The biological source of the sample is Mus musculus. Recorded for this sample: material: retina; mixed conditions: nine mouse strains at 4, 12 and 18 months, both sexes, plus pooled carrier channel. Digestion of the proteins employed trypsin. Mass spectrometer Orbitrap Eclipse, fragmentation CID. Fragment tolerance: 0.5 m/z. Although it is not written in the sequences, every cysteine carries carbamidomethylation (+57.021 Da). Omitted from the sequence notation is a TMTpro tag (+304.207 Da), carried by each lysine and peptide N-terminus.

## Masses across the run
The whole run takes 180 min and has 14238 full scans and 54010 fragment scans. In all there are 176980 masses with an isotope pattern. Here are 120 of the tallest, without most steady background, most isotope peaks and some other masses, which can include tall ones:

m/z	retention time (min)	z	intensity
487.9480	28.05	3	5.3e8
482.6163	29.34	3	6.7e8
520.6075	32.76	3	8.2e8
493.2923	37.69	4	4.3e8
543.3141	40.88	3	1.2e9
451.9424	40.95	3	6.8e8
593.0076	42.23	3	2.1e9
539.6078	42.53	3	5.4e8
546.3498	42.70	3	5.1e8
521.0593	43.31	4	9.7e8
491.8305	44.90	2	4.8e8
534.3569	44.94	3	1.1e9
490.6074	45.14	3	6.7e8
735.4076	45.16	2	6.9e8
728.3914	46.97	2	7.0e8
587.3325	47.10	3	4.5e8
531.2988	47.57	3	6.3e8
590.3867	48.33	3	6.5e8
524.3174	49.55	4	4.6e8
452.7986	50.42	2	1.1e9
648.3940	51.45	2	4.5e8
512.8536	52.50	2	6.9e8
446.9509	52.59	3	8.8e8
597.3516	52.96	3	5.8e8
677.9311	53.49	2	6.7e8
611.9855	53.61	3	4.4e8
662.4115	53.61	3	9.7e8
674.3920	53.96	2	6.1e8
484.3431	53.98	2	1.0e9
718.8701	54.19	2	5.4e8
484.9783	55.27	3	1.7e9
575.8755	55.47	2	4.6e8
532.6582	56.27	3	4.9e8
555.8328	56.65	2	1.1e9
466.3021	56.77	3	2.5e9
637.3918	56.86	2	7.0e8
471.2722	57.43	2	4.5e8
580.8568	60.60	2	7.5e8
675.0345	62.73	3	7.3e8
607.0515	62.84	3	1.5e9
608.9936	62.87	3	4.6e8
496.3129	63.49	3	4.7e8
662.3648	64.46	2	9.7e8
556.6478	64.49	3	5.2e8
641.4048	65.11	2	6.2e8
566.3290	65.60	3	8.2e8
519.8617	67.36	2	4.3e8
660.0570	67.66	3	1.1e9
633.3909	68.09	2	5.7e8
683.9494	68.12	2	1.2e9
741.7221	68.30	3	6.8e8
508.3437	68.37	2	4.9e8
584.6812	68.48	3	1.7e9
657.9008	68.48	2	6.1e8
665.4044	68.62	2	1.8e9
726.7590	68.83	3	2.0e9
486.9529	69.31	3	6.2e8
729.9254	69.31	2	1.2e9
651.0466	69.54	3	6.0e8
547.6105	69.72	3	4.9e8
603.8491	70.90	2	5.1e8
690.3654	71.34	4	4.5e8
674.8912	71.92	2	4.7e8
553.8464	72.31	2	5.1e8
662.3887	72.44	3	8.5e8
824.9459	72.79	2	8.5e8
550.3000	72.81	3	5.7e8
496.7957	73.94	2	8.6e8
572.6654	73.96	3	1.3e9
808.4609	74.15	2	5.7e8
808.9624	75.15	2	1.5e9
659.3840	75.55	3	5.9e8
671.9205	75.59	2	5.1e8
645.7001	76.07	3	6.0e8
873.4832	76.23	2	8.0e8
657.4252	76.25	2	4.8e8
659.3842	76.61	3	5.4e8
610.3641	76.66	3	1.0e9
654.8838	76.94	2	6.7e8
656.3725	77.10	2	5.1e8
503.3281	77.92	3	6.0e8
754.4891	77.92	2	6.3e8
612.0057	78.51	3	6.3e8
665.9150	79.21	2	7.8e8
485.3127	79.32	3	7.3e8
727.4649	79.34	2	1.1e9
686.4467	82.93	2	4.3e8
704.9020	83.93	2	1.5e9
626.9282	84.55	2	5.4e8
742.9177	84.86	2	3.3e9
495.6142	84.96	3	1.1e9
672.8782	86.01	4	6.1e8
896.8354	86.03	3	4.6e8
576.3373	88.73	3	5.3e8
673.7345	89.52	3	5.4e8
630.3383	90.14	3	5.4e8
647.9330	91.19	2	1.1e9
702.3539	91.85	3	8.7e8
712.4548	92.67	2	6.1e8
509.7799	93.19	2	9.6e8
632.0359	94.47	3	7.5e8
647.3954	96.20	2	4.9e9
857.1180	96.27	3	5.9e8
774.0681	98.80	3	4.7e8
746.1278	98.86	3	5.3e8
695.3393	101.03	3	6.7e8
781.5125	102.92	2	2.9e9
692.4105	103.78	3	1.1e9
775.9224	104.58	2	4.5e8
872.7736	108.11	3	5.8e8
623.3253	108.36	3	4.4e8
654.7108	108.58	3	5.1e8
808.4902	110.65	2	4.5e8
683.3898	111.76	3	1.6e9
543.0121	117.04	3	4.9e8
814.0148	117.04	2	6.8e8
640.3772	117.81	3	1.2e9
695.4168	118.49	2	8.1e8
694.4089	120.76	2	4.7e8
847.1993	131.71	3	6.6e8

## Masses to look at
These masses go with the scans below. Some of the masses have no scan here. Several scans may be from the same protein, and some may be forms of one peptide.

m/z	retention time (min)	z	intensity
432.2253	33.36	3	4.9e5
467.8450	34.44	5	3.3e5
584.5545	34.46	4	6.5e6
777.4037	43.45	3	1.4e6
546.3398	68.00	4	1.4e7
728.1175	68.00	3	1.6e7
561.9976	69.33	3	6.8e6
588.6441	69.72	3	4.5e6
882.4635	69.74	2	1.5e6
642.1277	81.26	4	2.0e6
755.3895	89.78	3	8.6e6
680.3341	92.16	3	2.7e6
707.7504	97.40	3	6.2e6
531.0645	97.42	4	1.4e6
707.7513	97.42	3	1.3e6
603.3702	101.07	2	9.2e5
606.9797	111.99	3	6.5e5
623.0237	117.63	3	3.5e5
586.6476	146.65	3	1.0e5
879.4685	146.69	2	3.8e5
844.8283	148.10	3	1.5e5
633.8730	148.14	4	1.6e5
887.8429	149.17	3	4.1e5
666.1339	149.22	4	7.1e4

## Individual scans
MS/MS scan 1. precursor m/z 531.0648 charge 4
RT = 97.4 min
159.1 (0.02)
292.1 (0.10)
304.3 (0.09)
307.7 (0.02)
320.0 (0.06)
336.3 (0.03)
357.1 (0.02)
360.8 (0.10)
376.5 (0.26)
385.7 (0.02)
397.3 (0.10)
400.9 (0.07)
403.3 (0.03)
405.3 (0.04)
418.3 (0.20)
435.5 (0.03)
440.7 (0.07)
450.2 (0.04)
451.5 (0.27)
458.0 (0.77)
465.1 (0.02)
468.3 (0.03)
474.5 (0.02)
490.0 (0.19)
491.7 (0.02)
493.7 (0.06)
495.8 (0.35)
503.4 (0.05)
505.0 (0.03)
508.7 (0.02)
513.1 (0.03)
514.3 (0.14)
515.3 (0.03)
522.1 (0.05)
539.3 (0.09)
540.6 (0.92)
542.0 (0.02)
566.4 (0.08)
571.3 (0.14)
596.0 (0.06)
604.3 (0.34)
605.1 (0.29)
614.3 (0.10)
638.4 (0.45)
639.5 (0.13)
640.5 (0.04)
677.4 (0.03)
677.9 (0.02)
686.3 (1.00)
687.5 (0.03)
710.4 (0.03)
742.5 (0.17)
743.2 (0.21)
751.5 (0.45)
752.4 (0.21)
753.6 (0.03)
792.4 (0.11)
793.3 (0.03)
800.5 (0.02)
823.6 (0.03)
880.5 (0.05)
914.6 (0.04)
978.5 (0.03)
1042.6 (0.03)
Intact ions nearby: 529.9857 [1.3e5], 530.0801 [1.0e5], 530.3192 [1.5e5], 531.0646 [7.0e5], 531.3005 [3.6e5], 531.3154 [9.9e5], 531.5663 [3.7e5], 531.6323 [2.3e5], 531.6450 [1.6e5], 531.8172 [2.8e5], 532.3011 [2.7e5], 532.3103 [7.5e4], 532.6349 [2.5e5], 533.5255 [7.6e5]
Ranking:
1) YAVLYQPLFDKR, very strong, 99%
Peak identities:
159.1 (0.02) (none)
292.1 (0.10) (none)
304.3 (0.09) (y2^2+)
307.7 (0.02) (none)
320.0 (0.06) (none)
336.3 (0.03) (none)
357.1 (0.02) (none)
360.8 (0.10) (y6^3+)
376.5 (0.26) (b4^2+)
385.7 (0.02) (none)
397.3 (0.10) (none)
400.9 (0.07) (none)
403.3 (0.03) (none)
405.3 (0.04) (none)
418.3 (0.20) (none)
435.5 (0.03) (none)
440.7 (0.07) (none)
450.2 (0.04) (none)
451.5 (0.27) (none)
458.0 (0.77) (y8^3+ or b5^2+)
465.1 (0.02) (none)
468.3 (0.03) (b1)
474.5 (0.02) (none)
490.0 (0.19) (none)
491.7 (0.02) (none)
493.7 (0.06) (none)
495.8 (0.35) (y9^3+)
503.4 (0.05) (none)
505.0 (0.03) (none)
508.7 (0.02) (none)
513.1 (0.03) (none)
514.3 (0.14) (none)
515.3 (0.03) (none)
522.1 (0.05) (none)
539.3 (0.09) (b2)
540.6 (0.92) (y6^2+)
542.0 (0.02) (none)
566.4 (0.08) (none)
571.3 (0.14) (none)
596.0 (0.06) (none)
604.3 (0.34) (y7^2+)
605.1 (0.29) (none)
614.3 (0.10) (none)
638.4 (0.45) (b3)
639.5 (0.13) (b3 13C)
640.5 (0.04) (none)
677.4 (0.03) (none)
677.9 (0.02) (none)
686.3 (1.00) (y8^2+)
687.5 (0.03) (none)
710.4 (0.03) (none)
742.5 (0.17) (y9^2+)
743.2 (0.21) (none)
751.5 (0.45) (b4)
752.4 (0.21) (b4 13C)
753.6 (0.03) (none)
792.4 (0.11) (y10^2+)
793.3 (0.03) (none)
800.5 (0.02) (none)
823.6 (0.03) (none)
880.5 (0.05) (none)
914.6 (0.04) (b5)
978.5 (0.03) (none)
1042.6 (0.03) (b6)

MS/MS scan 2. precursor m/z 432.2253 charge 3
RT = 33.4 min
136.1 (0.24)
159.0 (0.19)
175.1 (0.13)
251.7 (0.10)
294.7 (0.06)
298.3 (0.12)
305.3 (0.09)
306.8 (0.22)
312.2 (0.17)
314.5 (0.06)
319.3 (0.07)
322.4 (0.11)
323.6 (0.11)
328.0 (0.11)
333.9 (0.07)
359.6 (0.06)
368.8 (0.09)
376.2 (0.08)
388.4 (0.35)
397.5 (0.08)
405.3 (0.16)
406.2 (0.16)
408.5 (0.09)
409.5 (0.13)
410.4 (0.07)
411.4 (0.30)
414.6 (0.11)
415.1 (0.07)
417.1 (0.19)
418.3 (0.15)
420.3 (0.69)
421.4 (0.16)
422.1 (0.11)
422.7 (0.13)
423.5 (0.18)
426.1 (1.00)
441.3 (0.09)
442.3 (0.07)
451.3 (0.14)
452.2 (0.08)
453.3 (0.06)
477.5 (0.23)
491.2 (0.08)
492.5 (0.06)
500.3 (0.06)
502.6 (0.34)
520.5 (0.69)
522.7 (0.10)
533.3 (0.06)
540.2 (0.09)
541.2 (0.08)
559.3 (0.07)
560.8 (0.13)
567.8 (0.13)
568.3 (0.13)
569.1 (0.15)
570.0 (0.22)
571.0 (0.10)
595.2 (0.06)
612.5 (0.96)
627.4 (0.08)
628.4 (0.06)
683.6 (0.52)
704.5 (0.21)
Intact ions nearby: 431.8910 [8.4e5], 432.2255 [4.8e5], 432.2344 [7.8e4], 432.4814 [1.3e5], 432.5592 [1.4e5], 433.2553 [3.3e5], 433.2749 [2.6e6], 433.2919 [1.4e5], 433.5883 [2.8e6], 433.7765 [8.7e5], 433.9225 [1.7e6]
Ranking:
1) QSYWNHR, very strong, 99%
Peak identities:
136.1 (0.24) (Y immonium)
159.0 (0.19) (none)
175.1 (0.13) (y1)
251.7 (0.10) (none)
294.7 (0.06) (none)
298.3 (0.12) (none)
305.3 (0.09) (none)
306.8 (0.22) (y4^2+)
312.2 (0.17) (y2)
314.5 (0.06) (none)
319.3 (0.07) (none)
322.4 (0.11) (none)
323.6 (0.11) (none)
328.0 (0.11) (none)
333.9 (0.07) (none)
359.6 (0.06) (none)
368.8 (0.09) (none)
376.2 (0.08) (none)
388.4 (0.35) (y5^2+)
397.5 (0.08) (none)
405.3 (0.16) (none)
406.2 (0.16) (none)
408.5 (0.09) (none)
409.5 (0.13) (none)
410.4 (0.07) (none)
411.4 (0.30) (none)
414.6 (0.11) (none)
415.1 (0.07) (none)
417.1 (0.19) (none)
418.3 (0.15) (none)
420.3 (0.69) (none)
421.4 (0.16) (none)
422.1 (0.11) (none)
422.7 (0.13) (none)
423.5 (0.18) (none)
426.1 (1.00) (y3)
441.3 (0.09) (none)
442.3 (0.07) (none)
451.3 (0.14) (none)
452.2 (0.08) (none)
453.3 (0.06) (none)
477.5 (0.23) (none)
491.2 (0.08) (none)
492.5 (0.06) (none)
500.3 (0.06) (none)
502.6 (0.34) (none)
520.5 (0.69) (b2)
522.7 (0.10) (none)
533.3 (0.06) (none)
540.2 (0.09) (none)
541.2 (0.08) (none)
559.3 (0.07) (none)
560.8 (0.13) (b6^2+)
567.8 (0.13) (none)
568.3 (0.13) (none)
569.1 (0.15) (none)
570.0 (0.22) (none)
571.0 (0.10) (none)
595.2 (0.06) (none)
612.5 (0.96) (y4)
627.4 (0.08) (none)
628.4 (0.06) (none)
683.6 (0.52) (b3)
704.5 (0.21) (none)

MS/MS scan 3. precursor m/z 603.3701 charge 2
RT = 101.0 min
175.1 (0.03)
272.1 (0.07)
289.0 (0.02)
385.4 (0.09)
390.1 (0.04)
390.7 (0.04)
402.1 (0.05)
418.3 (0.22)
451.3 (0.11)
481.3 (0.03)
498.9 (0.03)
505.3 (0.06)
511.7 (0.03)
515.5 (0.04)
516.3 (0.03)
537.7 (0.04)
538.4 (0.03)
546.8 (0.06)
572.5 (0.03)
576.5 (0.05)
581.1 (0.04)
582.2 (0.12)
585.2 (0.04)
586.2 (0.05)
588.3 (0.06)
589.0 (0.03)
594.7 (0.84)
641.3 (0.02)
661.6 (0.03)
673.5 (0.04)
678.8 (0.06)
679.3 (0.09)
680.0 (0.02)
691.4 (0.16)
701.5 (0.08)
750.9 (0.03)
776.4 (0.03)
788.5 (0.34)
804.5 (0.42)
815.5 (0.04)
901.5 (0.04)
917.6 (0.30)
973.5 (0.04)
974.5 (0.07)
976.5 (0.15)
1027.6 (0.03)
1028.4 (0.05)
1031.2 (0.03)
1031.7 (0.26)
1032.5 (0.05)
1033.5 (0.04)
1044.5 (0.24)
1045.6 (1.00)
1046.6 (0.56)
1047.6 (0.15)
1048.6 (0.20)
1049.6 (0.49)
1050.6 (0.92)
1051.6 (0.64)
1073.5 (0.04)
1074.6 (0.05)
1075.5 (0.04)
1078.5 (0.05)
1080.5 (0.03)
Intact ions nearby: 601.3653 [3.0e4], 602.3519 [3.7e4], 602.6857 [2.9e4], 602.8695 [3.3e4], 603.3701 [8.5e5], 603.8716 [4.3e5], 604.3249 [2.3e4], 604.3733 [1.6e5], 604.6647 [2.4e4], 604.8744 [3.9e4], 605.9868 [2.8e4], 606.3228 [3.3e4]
Ranking:
1) LSWILNR, weak, 50%
2) LSWLINR, weak, 50%
Leucine and isoleucine cannot be told apart here.
Peak identities for the first candidate:
175.1 (0.03) (y1)
272.1 (0.07) (y2-NH3)
289.0 (0.02) (none)
385.4 (0.09) (none)
390.1 (0.04) (none)
390.7 (0.04) (none)
402.1 (0.05) (none)
418.3 (0.22) (b1)
451.3 (0.11) (none)
481.3 (0.03) (none)
498.9 (0.03) (none)
505.3 (0.06) (b2)
511.7 (0.03) (none)
515.5 (0.04) (y4)
516.3 (0.03) (none)
537.7 (0.04) (none)
538.4 (0.03) (none)
546.8 (0.06) (none)
572.5 (0.03) (none)
576.5 (0.05) (none)
581.1 (0.04) (none)
582.2 (0.12) (none)
585.2 (0.04) (none)
586.2 (0.05) (none)
588.3 (0.06) (none)
589.0 (0.03) (none)
594.7 (0.84) (p-H2O^2+)
641.3 (0.02) (none)
661.6 (0.03) (none)
673.5 (0.04) (b3-H2O)
678.8 (0.06) (none)
679.3 (0.09) (none)
680.0 (0.02) (none)
691.4 (0.16) (b3)
701.5 (0.08) (y5)
750.9 (0.03) (none)
776.4 (0.03) (none)
788.5 (0.34) (y6)
804.5 (0.42) (b4)
815.5 (0.04) (none)
901.5 (0.04) (none)
917.6 (0.30) (b5)
973.5 (0.04) (none)
974.5 (0.07) (none)
976.5 (0.15) (none)
1027.6 (0.03) (none)
1028.4 (0.05) (none)
1031.2 (0.03) (none)
1031.7 (0.26) (b6)
1032.5 (0.05) (b6 13C)
1033.5 (0.04) (none)
1044.5 (0.24) (none)
1045.6 (1.00) (none)
1046.6 (0.56) (none)
1047.6 (0.15) (none)
1048.6 (0.20) (none)
1049.6 (0.49) (none)
1050.6 (0.92) (none)
1051.6 (0.64) (none)
1073.5 (0.04) (none)
1074.6 (0.05) (none)
1075.5 (0.04) (none)
1078.5 (0.05) (none)
1080.5 (0.03) (none)

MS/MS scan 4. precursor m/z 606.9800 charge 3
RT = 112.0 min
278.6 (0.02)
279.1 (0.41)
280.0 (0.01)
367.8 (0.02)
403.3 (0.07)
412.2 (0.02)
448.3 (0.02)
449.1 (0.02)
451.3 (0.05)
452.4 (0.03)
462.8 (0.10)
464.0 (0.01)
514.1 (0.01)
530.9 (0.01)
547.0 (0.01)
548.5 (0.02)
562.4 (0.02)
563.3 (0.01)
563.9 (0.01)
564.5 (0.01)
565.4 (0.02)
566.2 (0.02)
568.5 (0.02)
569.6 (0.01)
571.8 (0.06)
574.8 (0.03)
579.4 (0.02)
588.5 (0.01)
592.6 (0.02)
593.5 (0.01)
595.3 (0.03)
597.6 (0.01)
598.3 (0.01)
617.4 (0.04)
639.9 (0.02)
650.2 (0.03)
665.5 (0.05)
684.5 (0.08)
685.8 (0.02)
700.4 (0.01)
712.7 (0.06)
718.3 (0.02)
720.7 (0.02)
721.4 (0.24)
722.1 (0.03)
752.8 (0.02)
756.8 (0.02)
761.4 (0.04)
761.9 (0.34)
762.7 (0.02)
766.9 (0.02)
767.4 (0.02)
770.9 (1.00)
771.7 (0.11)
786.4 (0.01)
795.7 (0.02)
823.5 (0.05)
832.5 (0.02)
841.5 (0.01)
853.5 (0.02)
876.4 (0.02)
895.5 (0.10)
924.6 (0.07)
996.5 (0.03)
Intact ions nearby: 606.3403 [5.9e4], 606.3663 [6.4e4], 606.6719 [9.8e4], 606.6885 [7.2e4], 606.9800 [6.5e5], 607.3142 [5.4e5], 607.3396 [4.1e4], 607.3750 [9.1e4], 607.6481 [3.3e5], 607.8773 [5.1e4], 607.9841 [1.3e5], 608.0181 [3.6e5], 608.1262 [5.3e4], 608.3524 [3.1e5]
Ranking:
1) FNVSATPEQYVPY, very strong, 99%
Peak identities:
278.6 (0.02) (none)
279.1 (0.41) (y2)
280.0 (0.01) (none)
367.8 (0.02) (none)
403.3 (0.07) (none)
412.2 (0.02) (none)
448.3 (0.02) (none)
449.1 (0.02) (none)
451.3 (0.05) (none)
452.4 (0.03) (none)
462.8 (0.10) (b6^2+)
464.0 (0.01) (none)
514.1 (0.01) (none)
530.9 (0.01) (none)
547.0 (0.01) (none)
548.5 (0.02) (none)
562.4 (0.02) (none)
563.3 (0.01) (none)
563.9 (0.01) (none)
564.5 (0.01) (none)
565.4 (0.02) (none)
566.2 (0.02) (none)
568.5 (0.02) (none)
569.6 (0.01) (none)
571.8 (0.06) (none)
574.8 (0.03) (none)
579.4 (0.02) (none)
588.5 (0.01) (none)
592.6 (0.02) (none)
593.5 (0.01) (none)
595.3 (0.03) (none)
597.6 (0.01) (none)
598.3 (0.01) (none)
617.4 (0.04) (none)
639.9 (0.02) (none)
650.2 (0.03) (none)
665.5 (0.05) (b3)
684.5 (0.08) (none)
685.8 (0.02) (none)
700.4 (0.01) (none)
712.7 (0.06) (none)
718.3 (0.02) (none)
720.7 (0.02) (none)
721.4 (0.24) (b10^2+)
722.1 (0.03) (none)
752.8 (0.02) (none)
756.8 (0.02) (none)
761.4 (0.04) (none)
761.9 (0.34) (b11-H2O^2+)
762.7 (0.02) (none)
766.9 (0.02) (none)
767.4 (0.02) (none)
770.9 (1.00) (b11^2+)
771.7 (0.11) (none)
786.4 (0.01) (none)
795.7 (0.02) (none)
823.5 (0.05) (b5)
832.5 (0.02) (none)
841.5 (0.01) (none)
853.5 (0.02) (none)
876.4 (0.02) (none)
895.5 (0.10) (y7)
924.6 (0.07) (b6)
996.5 (0.03) (y8)

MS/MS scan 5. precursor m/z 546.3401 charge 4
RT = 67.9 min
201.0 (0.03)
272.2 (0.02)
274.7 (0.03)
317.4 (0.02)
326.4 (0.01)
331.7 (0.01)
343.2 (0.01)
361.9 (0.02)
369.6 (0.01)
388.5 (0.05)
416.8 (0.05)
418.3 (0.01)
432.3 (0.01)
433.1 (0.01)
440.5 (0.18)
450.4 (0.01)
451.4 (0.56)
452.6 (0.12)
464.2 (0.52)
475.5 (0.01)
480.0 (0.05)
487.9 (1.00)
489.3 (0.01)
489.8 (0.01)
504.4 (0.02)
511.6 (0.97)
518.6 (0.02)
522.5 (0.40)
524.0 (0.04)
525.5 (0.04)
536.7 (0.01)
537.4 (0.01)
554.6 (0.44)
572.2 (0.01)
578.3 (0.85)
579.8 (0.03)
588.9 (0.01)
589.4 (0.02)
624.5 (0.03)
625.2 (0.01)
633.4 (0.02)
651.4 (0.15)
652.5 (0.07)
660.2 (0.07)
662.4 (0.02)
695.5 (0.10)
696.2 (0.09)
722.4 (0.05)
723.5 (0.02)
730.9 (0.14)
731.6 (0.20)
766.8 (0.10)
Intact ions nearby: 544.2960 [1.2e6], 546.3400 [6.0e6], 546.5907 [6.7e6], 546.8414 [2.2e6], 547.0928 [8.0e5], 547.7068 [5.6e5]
Ranking:
1) KPGSVVAAAAAEAK, very strong, 99%
Peak identities:
201.0 (0.03) (none)
272.2 (0.02) (none)
274.7 (0.03) (none)
317.4 (0.02) (none)
326.4 (0.01) (none)
331.7 (0.01) (none)
343.2 (0.01) (none)
361.9 (0.02) (y4^2+)
369.6 (0.01) (none)
388.5 (0.05) (none)
416.8 (0.05) (none)
418.3 (0.01) (none)
432.3 (0.01) (none)
433.1 (0.01) (none)
440.5 (0.18) (none)
450.4 (0.01) (none)
451.4 (0.56) (y1)
452.6 (0.12) (y1 13C)
464.2 (0.52) (none)
475.5 (0.01) (none)
480.0 (0.05) (none)
487.9 (1.00) (none)
489.3 (0.01) (none)
489.8 (0.01) (none)
504.4 (0.02) (none)
511.6 (0.97) (none)
518.6 (0.02) (none)
522.5 (0.40) (y2)
524.0 (0.04) (none)
525.5 (0.04) (none)
536.7 (0.01) (none)
537.4 (0.01) (none)
554.6 (0.44) (none)
572.2 (0.01) (none)
578.3 (0.85) (none)
579.8 (0.03) (none)
588.9 (0.01) (none)
589.4 (0.02) (none)
624.5 (0.03) (b7^2+)
625.2 (0.01) (none)
633.4 (0.02) (y3-H2O)
651.4 (0.15) (y3)
652.5 (0.07) (y3 13C)
660.2 (0.07) (b8^2+)
662.4 (0.02) (none)
695.5 (0.10) (b9^2+)
696.2 (0.09) (none)
722.4 (0.05) (y4)
723.5 (0.02) (none)
730.9 (0.14) (b10^2+)
731.6 (0.20) (none)
766.8 (0.10) (b11^2+)

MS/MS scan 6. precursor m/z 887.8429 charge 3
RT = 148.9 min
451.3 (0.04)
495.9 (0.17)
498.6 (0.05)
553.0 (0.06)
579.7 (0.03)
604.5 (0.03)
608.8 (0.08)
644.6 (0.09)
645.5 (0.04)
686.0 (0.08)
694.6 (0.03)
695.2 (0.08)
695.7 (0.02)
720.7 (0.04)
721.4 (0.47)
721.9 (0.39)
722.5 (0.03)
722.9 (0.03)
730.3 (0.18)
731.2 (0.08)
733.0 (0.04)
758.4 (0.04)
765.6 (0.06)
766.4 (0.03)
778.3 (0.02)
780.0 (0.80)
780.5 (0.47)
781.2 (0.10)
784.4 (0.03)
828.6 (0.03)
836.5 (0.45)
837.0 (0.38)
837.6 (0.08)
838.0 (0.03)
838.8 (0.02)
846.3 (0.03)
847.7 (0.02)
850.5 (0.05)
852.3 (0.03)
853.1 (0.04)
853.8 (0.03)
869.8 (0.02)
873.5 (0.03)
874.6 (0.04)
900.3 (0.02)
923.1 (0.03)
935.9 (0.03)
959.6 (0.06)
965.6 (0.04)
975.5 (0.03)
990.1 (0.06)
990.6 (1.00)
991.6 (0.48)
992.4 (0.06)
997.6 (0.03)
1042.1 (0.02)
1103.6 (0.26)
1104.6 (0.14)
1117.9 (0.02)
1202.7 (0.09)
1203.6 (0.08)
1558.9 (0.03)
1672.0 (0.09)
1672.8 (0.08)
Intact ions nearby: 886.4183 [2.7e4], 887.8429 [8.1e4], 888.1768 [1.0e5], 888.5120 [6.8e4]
Ranking:
1) EIADLGEALATAVIPQWQK, very strong, 99%
Peak identities:
451.3 (0.04) (y1)
495.9 (0.17) (y5^2+)
498.6 (0.05) (none)
553.0 (0.06) (none)
579.7 (0.03) (none)
604.5 (0.03) (none)
608.8 (0.08) (b9^2+)
644.6 (0.09) (b10^2+)
645.5 (0.04) (none)
686.0 (0.08) (b11-H2O^2+)
694.6 (0.03) (none)
695.2 (0.08) (b11^2+)
695.7 (0.02) (none)
720.7 (0.04) (none)
721.4 (0.47) (b12-H2O^2+)
721.9 (0.39) (none)
722.5 (0.03) (none)
722.9 (0.03) (none)
730.3 (0.18) (b12^2+)
731.2 (0.08) (none)
733.0 (0.04) (none)
758.4 (0.04) (none)
765.6 (0.06) (y3)
766.4 (0.03) (none)
778.3 (0.02) (none)
780.0 (0.80) (y11^2+ or b13^2+)
780.5 (0.47) (none)
781.2 (0.10) (none)
784.4 (0.03) (none)
828.6 (0.03) (b5-H2O)
836.5 (0.45) (b14^2+)
837.0 (0.38) (none)
837.6 (0.08) (none)
838.0 (0.03) (none)
838.8 (0.02) (none)
846.3 (0.03) (none)
847.7 (0.02) (none)
850.5 (0.05) (none)
852.3 (0.03) (none)
853.1 (0.04) (none)
853.8 (0.03) (none)
869.8 (0.02) (none)
873.5 (0.03) (none)
874.6 (0.04) (none)
900.3 (0.02) (none)
923.1 (0.03) (none)
935.9 (0.03) (none)
959.6 (0.06) (none)
965.6 (0.04) (none)
975.5 (0.03) (none)
990.1 (0.06) (none)
990.6 (1.00) (y5)
991.6 (0.48) (y5 13C)
992.4 (0.06) (none)
997.6 (0.03) (none)
1042.1 (0.02) (b17^2+)
1103.6 (0.26) (y6 or b8)
1104.6 (0.14) (none)
1117.9 (0.02) (none)
1202.7 (0.09) (y7)
1203.6 (0.08) (y7 13C)
1558.9 (0.03) (none)
1672.0 (0.09) (b14)
1672.8 (0.08) (b14 13C)

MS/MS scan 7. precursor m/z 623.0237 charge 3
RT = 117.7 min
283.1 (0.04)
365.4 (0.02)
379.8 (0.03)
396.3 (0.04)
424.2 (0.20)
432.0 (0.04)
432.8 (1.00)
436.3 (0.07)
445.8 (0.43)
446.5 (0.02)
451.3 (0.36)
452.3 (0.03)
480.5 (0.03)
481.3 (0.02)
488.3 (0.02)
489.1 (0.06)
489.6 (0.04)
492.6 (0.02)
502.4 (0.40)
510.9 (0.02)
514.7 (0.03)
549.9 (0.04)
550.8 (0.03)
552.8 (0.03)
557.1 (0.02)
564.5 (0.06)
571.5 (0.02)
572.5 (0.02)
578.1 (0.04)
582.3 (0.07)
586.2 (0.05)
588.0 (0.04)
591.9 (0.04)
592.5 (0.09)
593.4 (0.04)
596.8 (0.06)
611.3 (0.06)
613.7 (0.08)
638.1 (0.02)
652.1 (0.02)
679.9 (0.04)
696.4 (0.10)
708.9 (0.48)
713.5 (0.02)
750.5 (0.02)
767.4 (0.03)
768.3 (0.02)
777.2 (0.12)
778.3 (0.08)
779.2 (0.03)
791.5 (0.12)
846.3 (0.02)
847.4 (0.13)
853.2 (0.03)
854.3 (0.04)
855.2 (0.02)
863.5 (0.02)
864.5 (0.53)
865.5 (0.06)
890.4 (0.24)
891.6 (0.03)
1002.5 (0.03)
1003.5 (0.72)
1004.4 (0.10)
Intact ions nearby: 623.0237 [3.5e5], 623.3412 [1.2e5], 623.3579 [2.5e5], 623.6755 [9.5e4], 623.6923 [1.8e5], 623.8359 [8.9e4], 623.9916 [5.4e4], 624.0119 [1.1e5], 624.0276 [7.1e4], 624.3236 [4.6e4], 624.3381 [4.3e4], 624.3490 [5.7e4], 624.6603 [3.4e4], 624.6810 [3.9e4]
Ranking:
1) WWNVLPANMK, very strong, 99%
Peak identities:
283.1 (0.04) (none)
365.4 (0.02) (none)
379.8 (0.03) (none)
396.3 (0.04) (none)
424.2 (0.20) (y5-NH3^2+ or y5-H2O^2+)
432.0 (0.04) (none)
432.8 (1.00) (y5^2+)
436.3 (0.07) (none)
445.8 (0.43) (b4^2+)
446.5 (0.02) (none)
451.3 (0.36) (y1)
452.3 (0.03) (y1 13C)
480.5 (0.03) (none)
481.3 (0.02) (none)
488.3 (0.02) (none)
489.1 (0.06) (none)
489.6 (0.04) (none)
492.6 (0.02) (none)
502.4 (0.40) (b5^2+)
510.9 (0.02) (none)
514.7 (0.03) (none)
549.9 (0.04) (none)
550.8 (0.03) (none)
552.8 (0.03) (none)
557.1 (0.02) (none)
564.5 (0.06) (none)
571.5 (0.02) (none)
572.5 (0.02) (none)
578.1 (0.04) (none)
582.3 (0.07) (y2)
586.2 (0.05) (none)
588.0 (0.04) (none)
591.9 (0.04) (none)
592.5 (0.09) (none)
593.4 (0.04) (none)
596.8 (0.06) (none)
611.3 (0.06) (none)
613.7 (0.08) (none)
638.1 (0.02) (none)
652.1 (0.02) (none)
679.9 (0.04) (none)
696.4 (0.10) (y3)
708.9 (0.48) (b9^2+)
713.5 (0.02) (none)
750.5 (0.02) (none)
767.4 (0.03) (y4)
768.3 (0.02) (none)
777.2 (0.12) (none)
778.3 (0.08) (none)
779.2 (0.03) (none)
791.5 (0.12) (b3)
846.3 (0.02) (none)
847.4 (0.13) (y5-NH3)
853.2 (0.03) (none)
854.3 (0.04) (none)
855.2 (0.02) (none)
863.5 (0.02) (none)
864.5 (0.53) (y5)
865.5 (0.06) (y5 13C)
890.4 (0.24) (b4)
891.6 (0.03) (b4 13C)
1002.5 (0.03) (none)
1003.5 (0.72) (b5)
1004.4 (0.10) (b5 13C)

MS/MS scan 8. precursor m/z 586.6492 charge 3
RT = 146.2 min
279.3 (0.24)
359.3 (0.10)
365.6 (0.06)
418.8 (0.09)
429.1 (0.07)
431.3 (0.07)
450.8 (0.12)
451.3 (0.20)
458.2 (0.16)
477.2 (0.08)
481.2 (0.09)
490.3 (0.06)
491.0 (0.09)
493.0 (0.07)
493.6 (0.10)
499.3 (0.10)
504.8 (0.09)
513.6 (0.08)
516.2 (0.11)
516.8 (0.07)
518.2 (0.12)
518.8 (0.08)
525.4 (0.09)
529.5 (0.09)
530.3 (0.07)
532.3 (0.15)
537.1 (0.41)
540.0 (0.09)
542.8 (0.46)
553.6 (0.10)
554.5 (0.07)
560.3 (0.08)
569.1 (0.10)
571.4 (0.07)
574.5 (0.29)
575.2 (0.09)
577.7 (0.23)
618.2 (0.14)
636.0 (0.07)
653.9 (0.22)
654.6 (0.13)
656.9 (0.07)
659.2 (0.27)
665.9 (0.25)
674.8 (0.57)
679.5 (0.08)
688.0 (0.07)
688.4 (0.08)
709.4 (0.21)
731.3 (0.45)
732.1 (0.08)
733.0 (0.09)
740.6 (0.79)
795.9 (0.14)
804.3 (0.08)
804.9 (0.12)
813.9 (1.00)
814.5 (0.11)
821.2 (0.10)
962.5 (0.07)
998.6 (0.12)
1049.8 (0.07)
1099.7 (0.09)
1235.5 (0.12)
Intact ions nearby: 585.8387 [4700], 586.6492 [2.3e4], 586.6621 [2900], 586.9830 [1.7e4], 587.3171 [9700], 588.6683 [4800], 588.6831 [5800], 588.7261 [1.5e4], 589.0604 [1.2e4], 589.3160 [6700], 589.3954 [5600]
Ranking:
1) IIGATDSSGELMFL, strong, 90%
Peak identities:
279.3 (0.24) (y2)
359.3 (0.10) (none)
365.6 (0.06) (none)
418.8 (0.09) (none)
429.1 (0.07) (none)
431.3 (0.07) (none)
450.8 (0.12) (none)
451.3 (0.20) (none)
458.2 (0.16) (none)
477.2 (0.08) (none)
481.2 (0.09) (none)
490.3 (0.06) (none)
491.0 (0.09) (none)
493.0 (0.07) (none)
493.6 (0.10) (none)
499.3 (0.10) (none)
504.8 (0.09) (none)
513.6 (0.08) (none)
516.2 (0.11) (none)
516.8 (0.07) (none)
518.2 (0.12) (none)
518.8 (0.08) (none)
525.4 (0.09) (b8^2+)
529.5 (0.09) (none)
530.3 (0.07) (none)
532.3 (0.15) (none)
537.1 (0.41) (none)
540.0 (0.09) (none)
542.8 (0.46) (none)
553.6 (0.10) (none)
554.5 (0.07) (none)
560.3 (0.08) (none)
569.1 (0.10) (none)
571.4 (0.07) (none)
574.5 (0.29) (none)
575.2 (0.09) (none)
577.7 (0.23) (none)
618.2 (0.14) (none)
636.0 (0.07) (none)
653.9 (0.22) (none)
654.6 (0.13) (none)
656.9 (0.07) (none)
659.2 (0.27) (none)
665.9 (0.25) (b11-H2O^2+)
674.8 (0.57) (b11^2+)
679.5 (0.08) (none)
688.0 (0.07) (none)
688.4 (0.08) (none)
709.4 (0.21) (y6)
731.3 (0.45) (b12-H2O^2+)
732.1 (0.08) (none)
733.0 (0.09) (none)
740.6 (0.79) (b12^2+)
795.9 (0.14) (none)
804.3 (0.08) (none)
804.9 (0.12) (none)
813.9 (1.00) (b13^2+)
814.5 (0.11) (none)
821.2 (0.10) (none)
962.5 (0.07) (b7)
998.6 (0.12) (y9)
1049.8 (0.07) (b8)
1099.7 (0.09) (y10)
1235.5 (0.12) (none)

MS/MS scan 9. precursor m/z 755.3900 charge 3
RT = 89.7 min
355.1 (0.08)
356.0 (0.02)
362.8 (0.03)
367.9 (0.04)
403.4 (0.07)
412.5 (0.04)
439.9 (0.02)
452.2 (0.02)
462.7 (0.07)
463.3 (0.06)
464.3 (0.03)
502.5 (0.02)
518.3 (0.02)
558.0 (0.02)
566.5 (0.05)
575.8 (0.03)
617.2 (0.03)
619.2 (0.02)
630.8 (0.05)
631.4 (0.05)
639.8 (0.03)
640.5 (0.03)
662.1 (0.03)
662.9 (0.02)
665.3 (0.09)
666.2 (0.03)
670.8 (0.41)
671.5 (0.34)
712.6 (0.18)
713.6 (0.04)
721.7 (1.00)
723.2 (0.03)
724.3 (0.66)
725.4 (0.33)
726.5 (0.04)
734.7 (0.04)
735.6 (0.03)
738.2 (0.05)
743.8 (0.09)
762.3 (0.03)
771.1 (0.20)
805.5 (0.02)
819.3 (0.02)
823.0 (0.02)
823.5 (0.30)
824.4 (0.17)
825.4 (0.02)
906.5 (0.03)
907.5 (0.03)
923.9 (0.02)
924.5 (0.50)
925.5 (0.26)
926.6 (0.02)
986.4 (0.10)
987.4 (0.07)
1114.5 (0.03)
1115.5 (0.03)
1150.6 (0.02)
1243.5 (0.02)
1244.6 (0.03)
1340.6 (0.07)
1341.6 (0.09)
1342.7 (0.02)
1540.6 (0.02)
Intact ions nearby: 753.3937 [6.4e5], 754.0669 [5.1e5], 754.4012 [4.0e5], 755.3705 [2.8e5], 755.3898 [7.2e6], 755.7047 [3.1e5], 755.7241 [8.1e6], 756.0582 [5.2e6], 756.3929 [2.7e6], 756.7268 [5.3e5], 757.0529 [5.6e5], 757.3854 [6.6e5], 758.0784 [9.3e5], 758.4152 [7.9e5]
Relative to scan 4, the neutral mass is about 445.23 Da heavier. Recurring here: scan 4's b3, b6 and b11^2+. Moved by the same mass: that scan's y2 to 724.3 (y6 here), y7 to 1340.6 (y11 here).
Ranking:
1) FNVSATPEQYVPYSTTR, very strong, 99%
Peak identities:
355.1 (0.08) (none)
356.0 (0.02) (none)
362.8 (0.03) (y6^2+)
367.9 (0.04) (none)
403.4 (0.07) (none)
412.5 (0.04) (none)
439.9 (0.02) (none)
452.2 (0.02) (b1)
462.7 (0.07) (none)
463.3 (0.06) (none)
464.3 (0.03) (none)
502.5 (0.02) (none)
518.3 (0.02) (none)
558.0 (0.02) (y9^2+)
566.5 (0.05) (none)
575.8 (0.03) (b8^2+)
617.2 (0.03) (none)
619.2 (0.02) (none)
630.8 (0.05) (b9-H2O^2+)
631.4 (0.05) (none)
639.8 (0.03) (b9^2+)
640.5 (0.03) (none)
662.1 (0.03) (none)
662.9 (0.02) (none)
665.3 (0.09) (b3)
666.2 (0.03) (b3 13C)
670.8 (0.41) (y11^2+)
671.5 (0.34) (none)
712.6 (0.18) (b10-H2O^2+ or y12-H2O^2+)
713.6 (0.04) (none)
721.7 (1.00) (y12^2+ or b10^2+)
723.2 (0.03) (none)
724.3 (0.66) (y6)
725.4 (0.33) (y6 13C)
726.5 (0.04) (none)
734.7 (0.04) (none)
735.6 (0.03) (none)
738.2 (0.05) (none)
743.8 (0.09) (none)
762.3 (0.03) (none)
771.1 (0.20) (b11^2+)
805.5 (0.02) (none)
819.3 (0.02) (b12^2+)
823.0 (0.02) (none)
823.5 (0.30) (b5 or y7)
824.4 (0.17) (none)
825.4 (0.02) (none)
906.5 (0.03) (b6-H2O)
907.5 (0.03) (none)
923.9 (0.02) (none)
924.5 (0.50) (b6)
925.5 (0.26) (b6 13C)
926.6 (0.02) (none)
986.4 (0.10) (y8)
987.4 (0.07) (y8 13C)
1114.5 (0.03) (y9)
1115.5 (0.03) (y9 13C)
1150.6 (0.02) (b8)
1243.5 (0.02) (y10)
1244.6 (0.03) (none)
1340.6 (0.07) (y11)
1341.6 (0.09) (none)
1342.7 (0.02) (none)
1540.6 (0.02) (none)

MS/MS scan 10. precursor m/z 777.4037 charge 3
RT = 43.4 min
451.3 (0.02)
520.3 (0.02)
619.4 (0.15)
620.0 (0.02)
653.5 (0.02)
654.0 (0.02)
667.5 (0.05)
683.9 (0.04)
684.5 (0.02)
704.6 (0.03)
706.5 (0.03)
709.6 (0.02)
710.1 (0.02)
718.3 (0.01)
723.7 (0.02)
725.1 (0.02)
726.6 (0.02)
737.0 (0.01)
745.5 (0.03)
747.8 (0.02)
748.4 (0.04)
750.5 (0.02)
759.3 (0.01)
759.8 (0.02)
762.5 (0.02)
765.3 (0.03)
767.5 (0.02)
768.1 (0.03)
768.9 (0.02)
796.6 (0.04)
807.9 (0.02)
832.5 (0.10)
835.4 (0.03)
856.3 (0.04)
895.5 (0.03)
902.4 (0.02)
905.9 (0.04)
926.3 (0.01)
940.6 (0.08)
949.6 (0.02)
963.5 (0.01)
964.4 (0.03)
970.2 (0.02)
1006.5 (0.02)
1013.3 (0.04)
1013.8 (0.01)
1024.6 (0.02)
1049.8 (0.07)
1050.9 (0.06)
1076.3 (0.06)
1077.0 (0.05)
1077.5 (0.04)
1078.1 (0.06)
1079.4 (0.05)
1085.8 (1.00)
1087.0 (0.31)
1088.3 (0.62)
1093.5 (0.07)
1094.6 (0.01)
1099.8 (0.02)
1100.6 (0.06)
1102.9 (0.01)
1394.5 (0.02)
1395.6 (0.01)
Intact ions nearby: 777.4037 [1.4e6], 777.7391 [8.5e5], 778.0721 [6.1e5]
Ranking:
1) SQVSEEEGREVESEK, very strong, 99%
Peak identities:
451.3 (0.02) (none)
520.3 (0.02) (b2)
619.4 (0.15) (b3 or y8^2+)
620.0 (0.02) (none)
653.5 (0.02) (none)
654.0 (0.02) (none)
667.5 (0.05) (y3)
683.9 (0.04) (y9^2+)
684.5 (0.02) (none)
704.6 (0.03) (none)
706.5 (0.03) (b4)
709.6 (0.02) (none)
710.1 (0.02) (none)
718.3 (0.01) (none)
723.7 (0.02) (none)
725.1 (0.02) (none)
726.6 (0.02) (none)
737.0 (0.01) (none)
745.5 (0.03) (none)
747.8 (0.02) (none)
748.4 (0.04) (y10^2+)
750.5 (0.02) (none)
759.3 (0.01) (none)
759.8 (0.02) (none)
762.5 (0.02) (none)
765.3 (0.03) (none)
767.5 (0.02) (none)
768.1 (0.03) (b11^2+)
768.9 (0.02) (none)
796.6 (0.04) (y4)
807.9 (0.02) (none)
832.5 (0.10) (b12^2+)
835.4 (0.03) (b5)
856.3 (0.04) (none)
895.5 (0.03) (y5)
902.4 (0.02) (none)
905.9 (0.04) (y13^2+)
926.3 (0.01) (none)
940.6 (0.08) (b14^2+)
949.6 (0.02) (none)
963.5 (0.01) (none)
964.4 (0.03) (b6)
970.2 (0.02) (y14^2+)
1006.5 (0.02) (none)
1013.3 (0.04) (none)
1013.8 (0.01) (none)
1024.6 (0.02) (none)
1049.8 (0.07) (none)
1050.9 (0.06) (none)
1076.3 (0.06) (none)
1077.0 (0.05) (none)
1077.5 (0.04) (none)
1078.1 (0.06) (none)
1079.4 (0.05) (none)
1085.8 (1.00) (none)
1087.0 (0.31) (none)
1088.3 (0.62) (none)
1093.5 (0.07) (b7)
1094.6 (0.01) (b7 13C)
1099.8 (0.02) (none)
1100.6 (0.06) (none)
1102.9 (0.01) (none)
1394.5 (0.02) (none)
1395.6 (0.01) (none)

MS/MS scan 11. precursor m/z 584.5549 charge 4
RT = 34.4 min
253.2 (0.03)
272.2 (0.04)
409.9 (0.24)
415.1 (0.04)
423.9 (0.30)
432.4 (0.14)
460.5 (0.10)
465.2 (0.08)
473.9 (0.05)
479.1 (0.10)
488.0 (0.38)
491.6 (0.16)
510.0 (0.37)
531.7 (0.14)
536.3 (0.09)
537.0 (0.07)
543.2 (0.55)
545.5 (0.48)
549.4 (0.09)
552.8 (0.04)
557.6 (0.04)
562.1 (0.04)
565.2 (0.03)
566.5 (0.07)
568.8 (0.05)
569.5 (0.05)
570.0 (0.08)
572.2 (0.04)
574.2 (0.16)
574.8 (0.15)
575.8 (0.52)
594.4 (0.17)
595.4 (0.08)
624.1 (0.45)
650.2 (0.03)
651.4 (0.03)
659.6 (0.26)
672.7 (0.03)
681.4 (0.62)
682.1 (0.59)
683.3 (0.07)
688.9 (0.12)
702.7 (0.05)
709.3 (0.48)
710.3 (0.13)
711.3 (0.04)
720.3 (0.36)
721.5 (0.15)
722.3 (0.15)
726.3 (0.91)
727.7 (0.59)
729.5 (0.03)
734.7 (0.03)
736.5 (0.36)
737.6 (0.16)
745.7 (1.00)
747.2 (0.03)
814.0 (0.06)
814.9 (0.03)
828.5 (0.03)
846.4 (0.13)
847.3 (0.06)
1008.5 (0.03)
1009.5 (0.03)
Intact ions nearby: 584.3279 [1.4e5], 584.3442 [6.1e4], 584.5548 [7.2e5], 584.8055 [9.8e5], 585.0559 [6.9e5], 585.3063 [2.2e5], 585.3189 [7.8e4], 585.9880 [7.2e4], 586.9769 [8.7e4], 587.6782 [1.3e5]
Ranking:
1) CEDHQDVEVSQKPR, very strong, 99%
Peak identities:
253.2 (0.03) (none)
272.2 (0.04) (y2)
409.9 (0.24) (none)
415.1 (0.04) (none)
423.9 (0.30) (b4^2+)
432.4 (0.14) (none)
460.5 (0.10) (y5^2+)
465.2 (0.08) (b1)
473.9 (0.05) (none)
479.1 (0.10) (none)
488.0 (0.38) (b5^2+)
491.6 (0.16) (none)
510.0 (0.37) (y6^2+)
531.7 (0.14) (none)
536.3 (0.09) (none)
537.0 (0.07) (none)
543.2 (0.55) (y11^3+)
545.5 (0.48) (b6^2+)
549.4 (0.09) (none)
552.8 (0.04) (none)
557.6 (0.04) (none)
562.1 (0.04) (none)
565.2 (0.03) (none)
566.5 (0.07) (none)
568.8 (0.05) (none)
569.5 (0.05) (none)
570.0 (0.08) (none)
572.2 (0.04) (none)
574.2 (0.16) (y7^2+)
574.8 (0.15) (none)
575.8 (0.52) (none)
594.4 (0.17) (b2)
595.4 (0.08) (b2 13C)
624.1 (0.45) (y8^2+)
650.2 (0.03) (none)
651.4 (0.03) (none)
659.6 (0.26) (b8^2+)
672.7 (0.03) (none)
681.4 (0.62) (a3 or y9^2+)
682.1 (0.59) (none)
683.3 (0.07) (none)
688.9 (0.12) (b12^3+)
702.7 (0.05) (none)
709.3 (0.48) (b3 or b9^2+)
710.3 (0.13) (none)
711.3 (0.04) (none)
720.3 (0.36) (none)
721.5 (0.15) (none)
722.3 (0.15) (none)
726.3 (0.91) (none)
727.7 (0.59) (none)
729.5 (0.03) (none)
734.7 (0.03) (none)
736.5 (0.36) (none)
737.6 (0.16) (none)
745.7 (1.00) (y10^2+)
747.2 (0.03) (none)
814.0 (0.06) (y11^2+)
814.9 (0.03) (none)
828.5 (0.03) (none)
846.4 (0.13) (b4)
847.3 (0.06) (b4 13C)
1008.5 (0.03) (none)
1009.5 (0.03) (none)

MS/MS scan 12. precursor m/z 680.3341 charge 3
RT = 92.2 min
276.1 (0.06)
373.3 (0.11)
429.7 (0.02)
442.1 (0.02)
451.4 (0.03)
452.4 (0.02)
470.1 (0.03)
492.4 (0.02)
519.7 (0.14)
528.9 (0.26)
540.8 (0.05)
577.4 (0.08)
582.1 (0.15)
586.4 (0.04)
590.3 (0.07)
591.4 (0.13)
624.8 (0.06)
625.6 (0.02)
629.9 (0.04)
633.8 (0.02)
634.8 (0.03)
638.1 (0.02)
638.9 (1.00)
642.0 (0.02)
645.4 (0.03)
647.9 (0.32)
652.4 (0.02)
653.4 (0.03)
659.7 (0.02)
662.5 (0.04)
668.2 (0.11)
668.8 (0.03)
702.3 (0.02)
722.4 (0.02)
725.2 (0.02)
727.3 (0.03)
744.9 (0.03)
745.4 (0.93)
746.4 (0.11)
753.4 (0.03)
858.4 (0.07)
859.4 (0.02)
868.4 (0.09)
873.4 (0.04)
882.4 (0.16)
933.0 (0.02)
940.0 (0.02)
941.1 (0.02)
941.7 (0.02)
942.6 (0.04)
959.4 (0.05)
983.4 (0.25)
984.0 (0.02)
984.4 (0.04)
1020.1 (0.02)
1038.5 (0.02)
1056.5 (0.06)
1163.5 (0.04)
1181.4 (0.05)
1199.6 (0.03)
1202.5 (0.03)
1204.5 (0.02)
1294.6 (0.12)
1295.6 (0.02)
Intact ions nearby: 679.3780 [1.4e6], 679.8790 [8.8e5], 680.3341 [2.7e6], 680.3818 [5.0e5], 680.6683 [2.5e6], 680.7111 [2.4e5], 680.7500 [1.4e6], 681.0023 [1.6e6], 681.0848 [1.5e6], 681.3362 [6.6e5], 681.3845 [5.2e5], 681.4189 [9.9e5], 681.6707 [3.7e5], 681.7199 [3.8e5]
Ranking:
1) GPMYDDPTLPEGWTR, very strong, 99%
Peak identities:
276.1 (0.06) (y2)
373.3 (0.11) (y6^2+)
429.7 (0.02) (y7^2+)
442.1 (0.02) (none)
451.4 (0.03) (none)
452.4 (0.02) (none)
470.1 (0.03) (none)
492.4 (0.02) (none)
519.7 (0.14) (y9-H2O^2+)
528.9 (0.26) (y9^2+)
540.8 (0.05) (b7^2+)
577.4 (0.08) (none)
582.1 (0.15) (b8-H2O^2+)
586.4 (0.04) (y10^2+)
590.3 (0.07) (b3)
591.4 (0.13) (b8^2+)
624.8 (0.06) (none)
625.6 (0.02) (none)
629.9 (0.04) (none)
633.8 (0.02) (none)
634.8 (0.03) (none)
638.1 (0.02) (none)
638.9 (1.00) (b9-H2O^2+)
642.0 (0.02) (none)
645.4 (0.03) (none)
647.9 (0.32) (b9^2+)
652.4 (0.02) (none)
653.4 (0.03) (none)
659.7 (0.02) (none)
662.5 (0.04) (none)
668.2 (0.11) (none)
668.8 (0.03) (none)
702.3 (0.02) (none)
722.4 (0.02) (none)
725.2 (0.02) (none)
727.3 (0.03) (y6-H2O)
744.9 (0.03) (none)
745.4 (0.93) (y6)
746.4 (0.11) (y6 13C)
753.4 (0.03) (b4)
858.4 (0.07) (y7)
859.4 (0.02) (y7 13C)
868.4 (0.09) (b5)
873.4 (0.04) (b13-H2O^2+)
882.4 (0.16) (b13^2+)
933.0 (0.02) (b14^2+)
940.0 (0.02) (none)
941.1 (0.02) (none)
941.7 (0.02) (none)
942.6 (0.04) (none)
959.4 (0.05) (y8)
983.4 (0.25) (b6)
984.0 (0.02) (none)
984.4 (0.04) (none)
1020.1 (0.02) (none)
1038.5 (0.02) (none)
1056.5 (0.06) (y9)
1163.5 (0.04) (b8-H2O)
1181.4 (0.05) (b8)
1199.6 (0.03) (none)
1202.5 (0.03) (none)
1204.5 (0.02) (none)
1294.6 (0.12) (b9)
1295.6 (0.02) (b9 13C)

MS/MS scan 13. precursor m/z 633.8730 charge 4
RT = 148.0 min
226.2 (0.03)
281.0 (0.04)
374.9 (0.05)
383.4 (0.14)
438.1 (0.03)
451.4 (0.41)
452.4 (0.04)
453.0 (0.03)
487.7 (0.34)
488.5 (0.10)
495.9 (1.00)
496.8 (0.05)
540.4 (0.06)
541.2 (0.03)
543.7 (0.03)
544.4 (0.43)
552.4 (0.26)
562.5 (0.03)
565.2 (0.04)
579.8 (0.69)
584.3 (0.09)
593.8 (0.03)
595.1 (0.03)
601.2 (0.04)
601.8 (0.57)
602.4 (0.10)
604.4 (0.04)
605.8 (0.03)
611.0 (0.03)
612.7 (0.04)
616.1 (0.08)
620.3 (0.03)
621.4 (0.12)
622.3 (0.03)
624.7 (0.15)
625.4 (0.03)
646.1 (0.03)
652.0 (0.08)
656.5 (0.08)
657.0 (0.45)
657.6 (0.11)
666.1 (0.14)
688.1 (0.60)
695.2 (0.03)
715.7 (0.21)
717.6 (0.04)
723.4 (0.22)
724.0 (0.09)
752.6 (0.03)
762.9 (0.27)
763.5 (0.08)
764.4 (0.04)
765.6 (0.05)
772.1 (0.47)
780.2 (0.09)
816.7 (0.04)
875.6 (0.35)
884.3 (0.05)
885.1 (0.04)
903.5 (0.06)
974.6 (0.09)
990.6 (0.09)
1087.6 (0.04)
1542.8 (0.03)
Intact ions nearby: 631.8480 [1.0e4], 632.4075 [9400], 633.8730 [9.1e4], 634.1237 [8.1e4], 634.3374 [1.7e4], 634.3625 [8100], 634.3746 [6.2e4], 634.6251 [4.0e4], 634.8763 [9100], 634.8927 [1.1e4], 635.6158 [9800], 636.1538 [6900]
Compared with scan 6, this peptide measures about 129.04 Da lighter. Shared peaks include scan 6's y1, y3, y5 and y5^2+. Shifted by that mass, divided by the ion's charge: that scan's b9^2+ to 544.4 (b8^2+ here), b10^2+ to 579.8 (b9^2+ here), b12^2+ to 666.1 (b11^2+ here), b14 to 1542.8 (b13 here), b14^2+ to 772.1 (b13^2+ here).
Ranking:
1) IADLGEALATAVIPQWQK, very strong, 99%
Peak identities:
226.2 (0.03) (y1^2+)
281.0 (0.04) (none)
374.9 (0.05) (none)
383.4 (0.14) (y3^2+)
438.1 (0.03) (none)
451.4 (0.41) (y1)
452.4 (0.04) (y1 13C)
453.0 (0.03) (none)
487.7 (0.34) (none)
488.5 (0.10) (none)
495.9 (1.00) (y5^2+)
496.8 (0.05) (none)
540.4 (0.06) (none)
541.2 (0.03) (none)
543.7 (0.03) (none)
544.4 (0.43) (b8^2+)
552.4 (0.26) (y6^2+)
562.5 (0.03) (y2-NH3)
565.2 (0.04) (none)
579.8 (0.69) (b9^2+)
584.3 (0.09) (none)
593.8 (0.03) (none)
595.1 (0.03) (none)
601.2 (0.04) (none)
601.8 (0.57) (y7^2+)
602.4 (0.10) (none)
604.4 (0.04) (b3)
605.8 (0.03) (none)
611.0 (0.03) (none)
612.7 (0.04) (none)
616.1 (0.08) (none)
620.3 (0.03) (none)
621.4 (0.12) (b10-H2O^2+)
622.3 (0.03) (none)
624.7 (0.15) (none)
625.4 (0.03) (none)
646.1 (0.03) (none)
652.0 (0.08) (none)
656.5 (0.08) (none)
657.0 (0.45) (b11-H2O^2+)
657.6 (0.11) (none)
666.1 (0.14) (b11^2+)
688.1 (0.60) (y9^2+)
695.2 (0.03) (none)
715.7 (0.21) (b12^2+)
717.6 (0.04) (b4)
723.4 (0.22) (y10^2+)
724.0 (0.09) (none)
752.6 (0.03) (none)
762.9 (0.27) (b13-H2O^2+)
763.5 (0.08) (none)
764.4 (0.04) (none)
765.6 (0.05) (y3)
772.1 (0.47) (b13^2+)
780.2 (0.09) (y11^2+)
816.7 (0.04) (none)
875.6 (0.35) (y4-H2O or b15-H2O^2+)
884.3 (0.05) (none)
885.1 (0.04) (none)
903.5 (0.06) (b6)
974.6 (0.09) (b7)
990.6 (0.09) (y5)
1087.6 (0.04) (b8)
1542.8 (0.03) (b13)

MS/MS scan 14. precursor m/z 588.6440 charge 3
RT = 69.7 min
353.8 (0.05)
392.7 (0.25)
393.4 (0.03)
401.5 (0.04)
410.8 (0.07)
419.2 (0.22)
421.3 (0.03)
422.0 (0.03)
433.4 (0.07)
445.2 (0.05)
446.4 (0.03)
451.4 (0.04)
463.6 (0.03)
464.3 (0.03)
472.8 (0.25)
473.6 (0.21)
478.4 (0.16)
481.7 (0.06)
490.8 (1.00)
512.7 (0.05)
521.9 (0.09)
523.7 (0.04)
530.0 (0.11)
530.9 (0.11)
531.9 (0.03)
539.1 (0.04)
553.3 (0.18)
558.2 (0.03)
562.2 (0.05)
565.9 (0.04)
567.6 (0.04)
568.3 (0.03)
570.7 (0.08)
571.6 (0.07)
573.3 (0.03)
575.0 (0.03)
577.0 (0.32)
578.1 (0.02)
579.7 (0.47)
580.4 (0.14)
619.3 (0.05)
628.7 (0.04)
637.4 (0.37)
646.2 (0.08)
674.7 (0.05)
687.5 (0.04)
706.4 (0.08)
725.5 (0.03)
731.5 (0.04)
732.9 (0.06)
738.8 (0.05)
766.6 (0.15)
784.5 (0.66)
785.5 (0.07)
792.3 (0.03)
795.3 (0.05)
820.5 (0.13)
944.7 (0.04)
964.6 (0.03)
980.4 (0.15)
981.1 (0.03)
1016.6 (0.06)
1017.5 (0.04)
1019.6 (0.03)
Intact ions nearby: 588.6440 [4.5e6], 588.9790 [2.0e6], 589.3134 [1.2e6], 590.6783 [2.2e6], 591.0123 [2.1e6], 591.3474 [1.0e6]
Ranking:
1) QWSNCPTIGQIR, very strong, 99%
Peak identities:
353.8 (0.05) (none)
392.7 (0.25) (y7^2+)
393.4 (0.03) (none)
401.5 (0.04) (none)
410.8 (0.07) (none)
419.2 (0.22) (none)
421.3 (0.03) (none)
422.0 (0.03) (none)
433.4 (0.07) (b1)
445.2 (0.05) (none)
446.4 (0.03) (none)
451.4 (0.04) (none)
463.6 (0.03) (none)
464.3 (0.03) (none)
472.8 (0.25) (y8^2+)
473.6 (0.21) (none)
478.4 (0.16) (none)
481.7 (0.06) (none)
490.8 (1.00) (b5^2+)
512.7 (0.05) (none)
521.9 (0.09) (none)
523.7 (0.04) (none)
530.0 (0.11) (y9^2+)
530.9 (0.11) (none)
531.9 (0.03) (none)
539.1 (0.04) (none)
553.3 (0.18) (none)
558.2 (0.03) (none)
562.2 (0.05) (none)
565.9 (0.04) (none)
567.6 (0.04) (none)
568.3 (0.03) (none)
570.7 (0.08) (none)
571.6 (0.07) (none)
573.3 (0.03) (y10^2+)
575.0 (0.03) (none)
577.0 (0.32) (none)
578.1 (0.02) (none)
579.7 (0.47) (none)
580.4 (0.14) (none)
619.3 (0.05) (b2)
628.7 (0.04) (none)
637.4 (0.37) (b8-H2O^2+)
646.2 (0.08) (none)
674.7 (0.05) (none)
687.5 (0.04) (y6)
706.4 (0.08) (b3)
725.5 (0.03) (none)
731.5 (0.04) (none)
732.9 (0.06) (none)
738.8 (0.05) (none)
766.6 (0.15) (none)
784.5 (0.66) (y7)
785.5 (0.07) (y7 13C)
792.3 (0.03) (none)
795.3 (0.05) (none)
820.5 (0.13) (b4)
944.7 (0.04) (none)
964.6 (0.03) (none)
980.4 (0.15) (b5)
981.1 (0.03) (none)
1016.6 (0.06) (none)
1017.5 (0.04) (none)
1019.6 (0.03) (none)

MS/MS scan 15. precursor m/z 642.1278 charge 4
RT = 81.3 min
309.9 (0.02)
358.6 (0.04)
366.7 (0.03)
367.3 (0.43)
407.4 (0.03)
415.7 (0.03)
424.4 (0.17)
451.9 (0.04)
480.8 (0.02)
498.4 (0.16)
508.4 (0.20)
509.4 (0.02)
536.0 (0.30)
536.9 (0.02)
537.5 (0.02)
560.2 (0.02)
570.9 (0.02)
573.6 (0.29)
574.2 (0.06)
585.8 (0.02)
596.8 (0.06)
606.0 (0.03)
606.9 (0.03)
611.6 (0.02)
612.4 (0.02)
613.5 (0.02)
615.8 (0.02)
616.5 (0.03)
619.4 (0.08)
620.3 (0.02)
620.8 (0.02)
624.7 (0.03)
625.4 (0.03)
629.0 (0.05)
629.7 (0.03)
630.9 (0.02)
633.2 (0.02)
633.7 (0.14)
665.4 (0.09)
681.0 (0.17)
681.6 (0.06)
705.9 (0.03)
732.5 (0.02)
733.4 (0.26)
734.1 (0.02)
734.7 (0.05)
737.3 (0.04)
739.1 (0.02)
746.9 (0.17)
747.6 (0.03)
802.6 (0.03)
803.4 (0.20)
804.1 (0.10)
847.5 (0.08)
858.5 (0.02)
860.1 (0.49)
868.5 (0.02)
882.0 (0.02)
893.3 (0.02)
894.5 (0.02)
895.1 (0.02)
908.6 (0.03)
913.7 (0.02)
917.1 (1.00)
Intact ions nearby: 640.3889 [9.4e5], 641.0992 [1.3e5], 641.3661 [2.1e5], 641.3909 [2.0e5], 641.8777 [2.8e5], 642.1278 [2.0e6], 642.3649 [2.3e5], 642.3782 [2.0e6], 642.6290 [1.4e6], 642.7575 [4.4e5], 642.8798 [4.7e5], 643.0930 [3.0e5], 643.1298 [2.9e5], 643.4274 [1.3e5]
Ranking:
1) SAGKYDVYLINPQGK, very strong, 99%
Peak identities:
309.9 (0.02) (none)
358.6 (0.04) (none)
366.7 (0.03) (none)
367.3 (0.43) (y4^2+)
407.4 (0.03) (none)
415.7 (0.03) (none)
424.4 (0.17) (y5^2+)
451.9 (0.04) (none)
480.8 (0.02) (none)
498.4 (0.16) (none)
508.4 (0.20) (y2)
509.4 (0.02) (y2 13C)
536.0 (0.30) (none)
536.9 (0.02) (none)
537.5 (0.02) (none)
560.2 (0.02) (none)
570.9 (0.02) (none)
573.6 (0.29) (none)
574.2 (0.06) (none)
585.8 (0.02) (none)
596.8 (0.06) (none)
606.0 (0.03) (none)
606.9 (0.03) (none)
611.6 (0.02) (none)
612.4 (0.02) (none)
613.5 (0.02) (none)
615.8 (0.02) (none)
616.5 (0.03) (none)
619.4 (0.08) (none)
620.3 (0.02) (none)
620.8 (0.02) (none)
624.7 (0.03) (none)
625.4 (0.03) (none)
629.0 (0.05) (none)
629.7 (0.03) (none)
630.9 (0.02) (none)
633.2 (0.02) (none)
633.7 (0.14) (none)
665.4 (0.09) (b7^2+)
681.0 (0.17) (none)
681.6 (0.06) (none)
705.9 (0.03) (none)
732.5 (0.02) (none)
733.4 (0.26) (y4)
734.1 (0.02) (none)
734.7 (0.05) (none)
737.3 (0.04) (none)
739.1 (0.02) (none)
746.9 (0.17) (b8^2+)
747.6 (0.03) (none)
802.6 (0.03) (none)
803.4 (0.20) (b9^2+)
804.1 (0.10) (none)
847.5 (0.08) (y5)
858.5 (0.02) (none)
860.1 (0.49) (b10^2+)
868.5 (0.02) (none)
882.0 (0.02) (none)
893.3 (0.02) (none)
894.5 (0.02) (none)
895.1 (0.02) (none)
908.6 (0.03) (none)
913.7 (0.02) (none)
917.1 (1.00) (b11^2+)

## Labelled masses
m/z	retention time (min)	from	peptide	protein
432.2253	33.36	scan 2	QSYWNHR	Chd4
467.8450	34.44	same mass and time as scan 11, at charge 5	CEDHQDVEVSQKPR	Lbhd1
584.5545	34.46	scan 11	CEDHQDVEVSQKPR	Lbhd1
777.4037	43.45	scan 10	SQVSEEEGREVESEK	Epb41
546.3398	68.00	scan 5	KPGSVVAAAAAEAK	Mecp2
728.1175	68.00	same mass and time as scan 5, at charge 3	KPGSVVAAAAAEAK	Mecp2
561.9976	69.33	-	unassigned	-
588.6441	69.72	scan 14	QWSNCPTIGQIR	Ctsb
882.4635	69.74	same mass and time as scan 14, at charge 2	QWSNCPTIGQIR	Ctsb
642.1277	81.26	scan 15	SAGKYDVYLINPQGK	Mecp2
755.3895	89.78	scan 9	FNVSATPEQYVPYSTTR	Ndufa12
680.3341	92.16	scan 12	GPMYDDPTLPEGWTR	Mecp2
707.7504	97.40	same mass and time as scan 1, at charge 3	YAVLYQPLFDKR	Nap1l1
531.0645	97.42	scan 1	YAVLYQPLFDKR	Nap1l1
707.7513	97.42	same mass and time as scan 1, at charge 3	YAVLYQPLFDKR	Nap1l1
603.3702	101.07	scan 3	LSWILNR (I or L uncertain)	Nars1 (or a close relative)
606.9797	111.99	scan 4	FNVSATPEQYVPY	Ndufa12
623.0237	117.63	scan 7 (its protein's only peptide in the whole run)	WWNVLPANMK	Elapor2 (rests on one peptide)
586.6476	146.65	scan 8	IIGATDSSGELMFL	Cbx3 (or a close relative)
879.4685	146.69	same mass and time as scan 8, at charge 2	IIGATDSSGELMFL	Cbx3 (or a close relative)
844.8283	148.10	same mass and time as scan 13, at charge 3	IADLGEALATAVIPQWQK	Aars1
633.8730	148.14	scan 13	IADLGEALATAVIPQWQK	Aars1
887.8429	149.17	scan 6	EIADLGEALATAVIPQWQK	Aars1
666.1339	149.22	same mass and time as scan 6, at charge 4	EIADLGEALATAVIPQWQK	Aars1

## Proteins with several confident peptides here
- Scans 4 and 9: 2 peptides of NADH dehydrogenase [ubiquinone] 1 alpha subcomplex subunit 12 (Ndufa12, Q7TMF3). These scans cover residues 115-131 of its 145 residues.
- Scans 5, 12 and 15: 3 peptides of Methyl-CpG-binding protein 2 (Mecp2, Q9Z2D6). These scans cover residues 92-106, 116-130 and 271-284 of its 484 residues.
- Scans 6 and 13: 2 peptides of Alanine--tRNA ligase, cytoplasmic (Aars1, Q8BGQ7). These scans cover residues 794-812 of its 968 residues.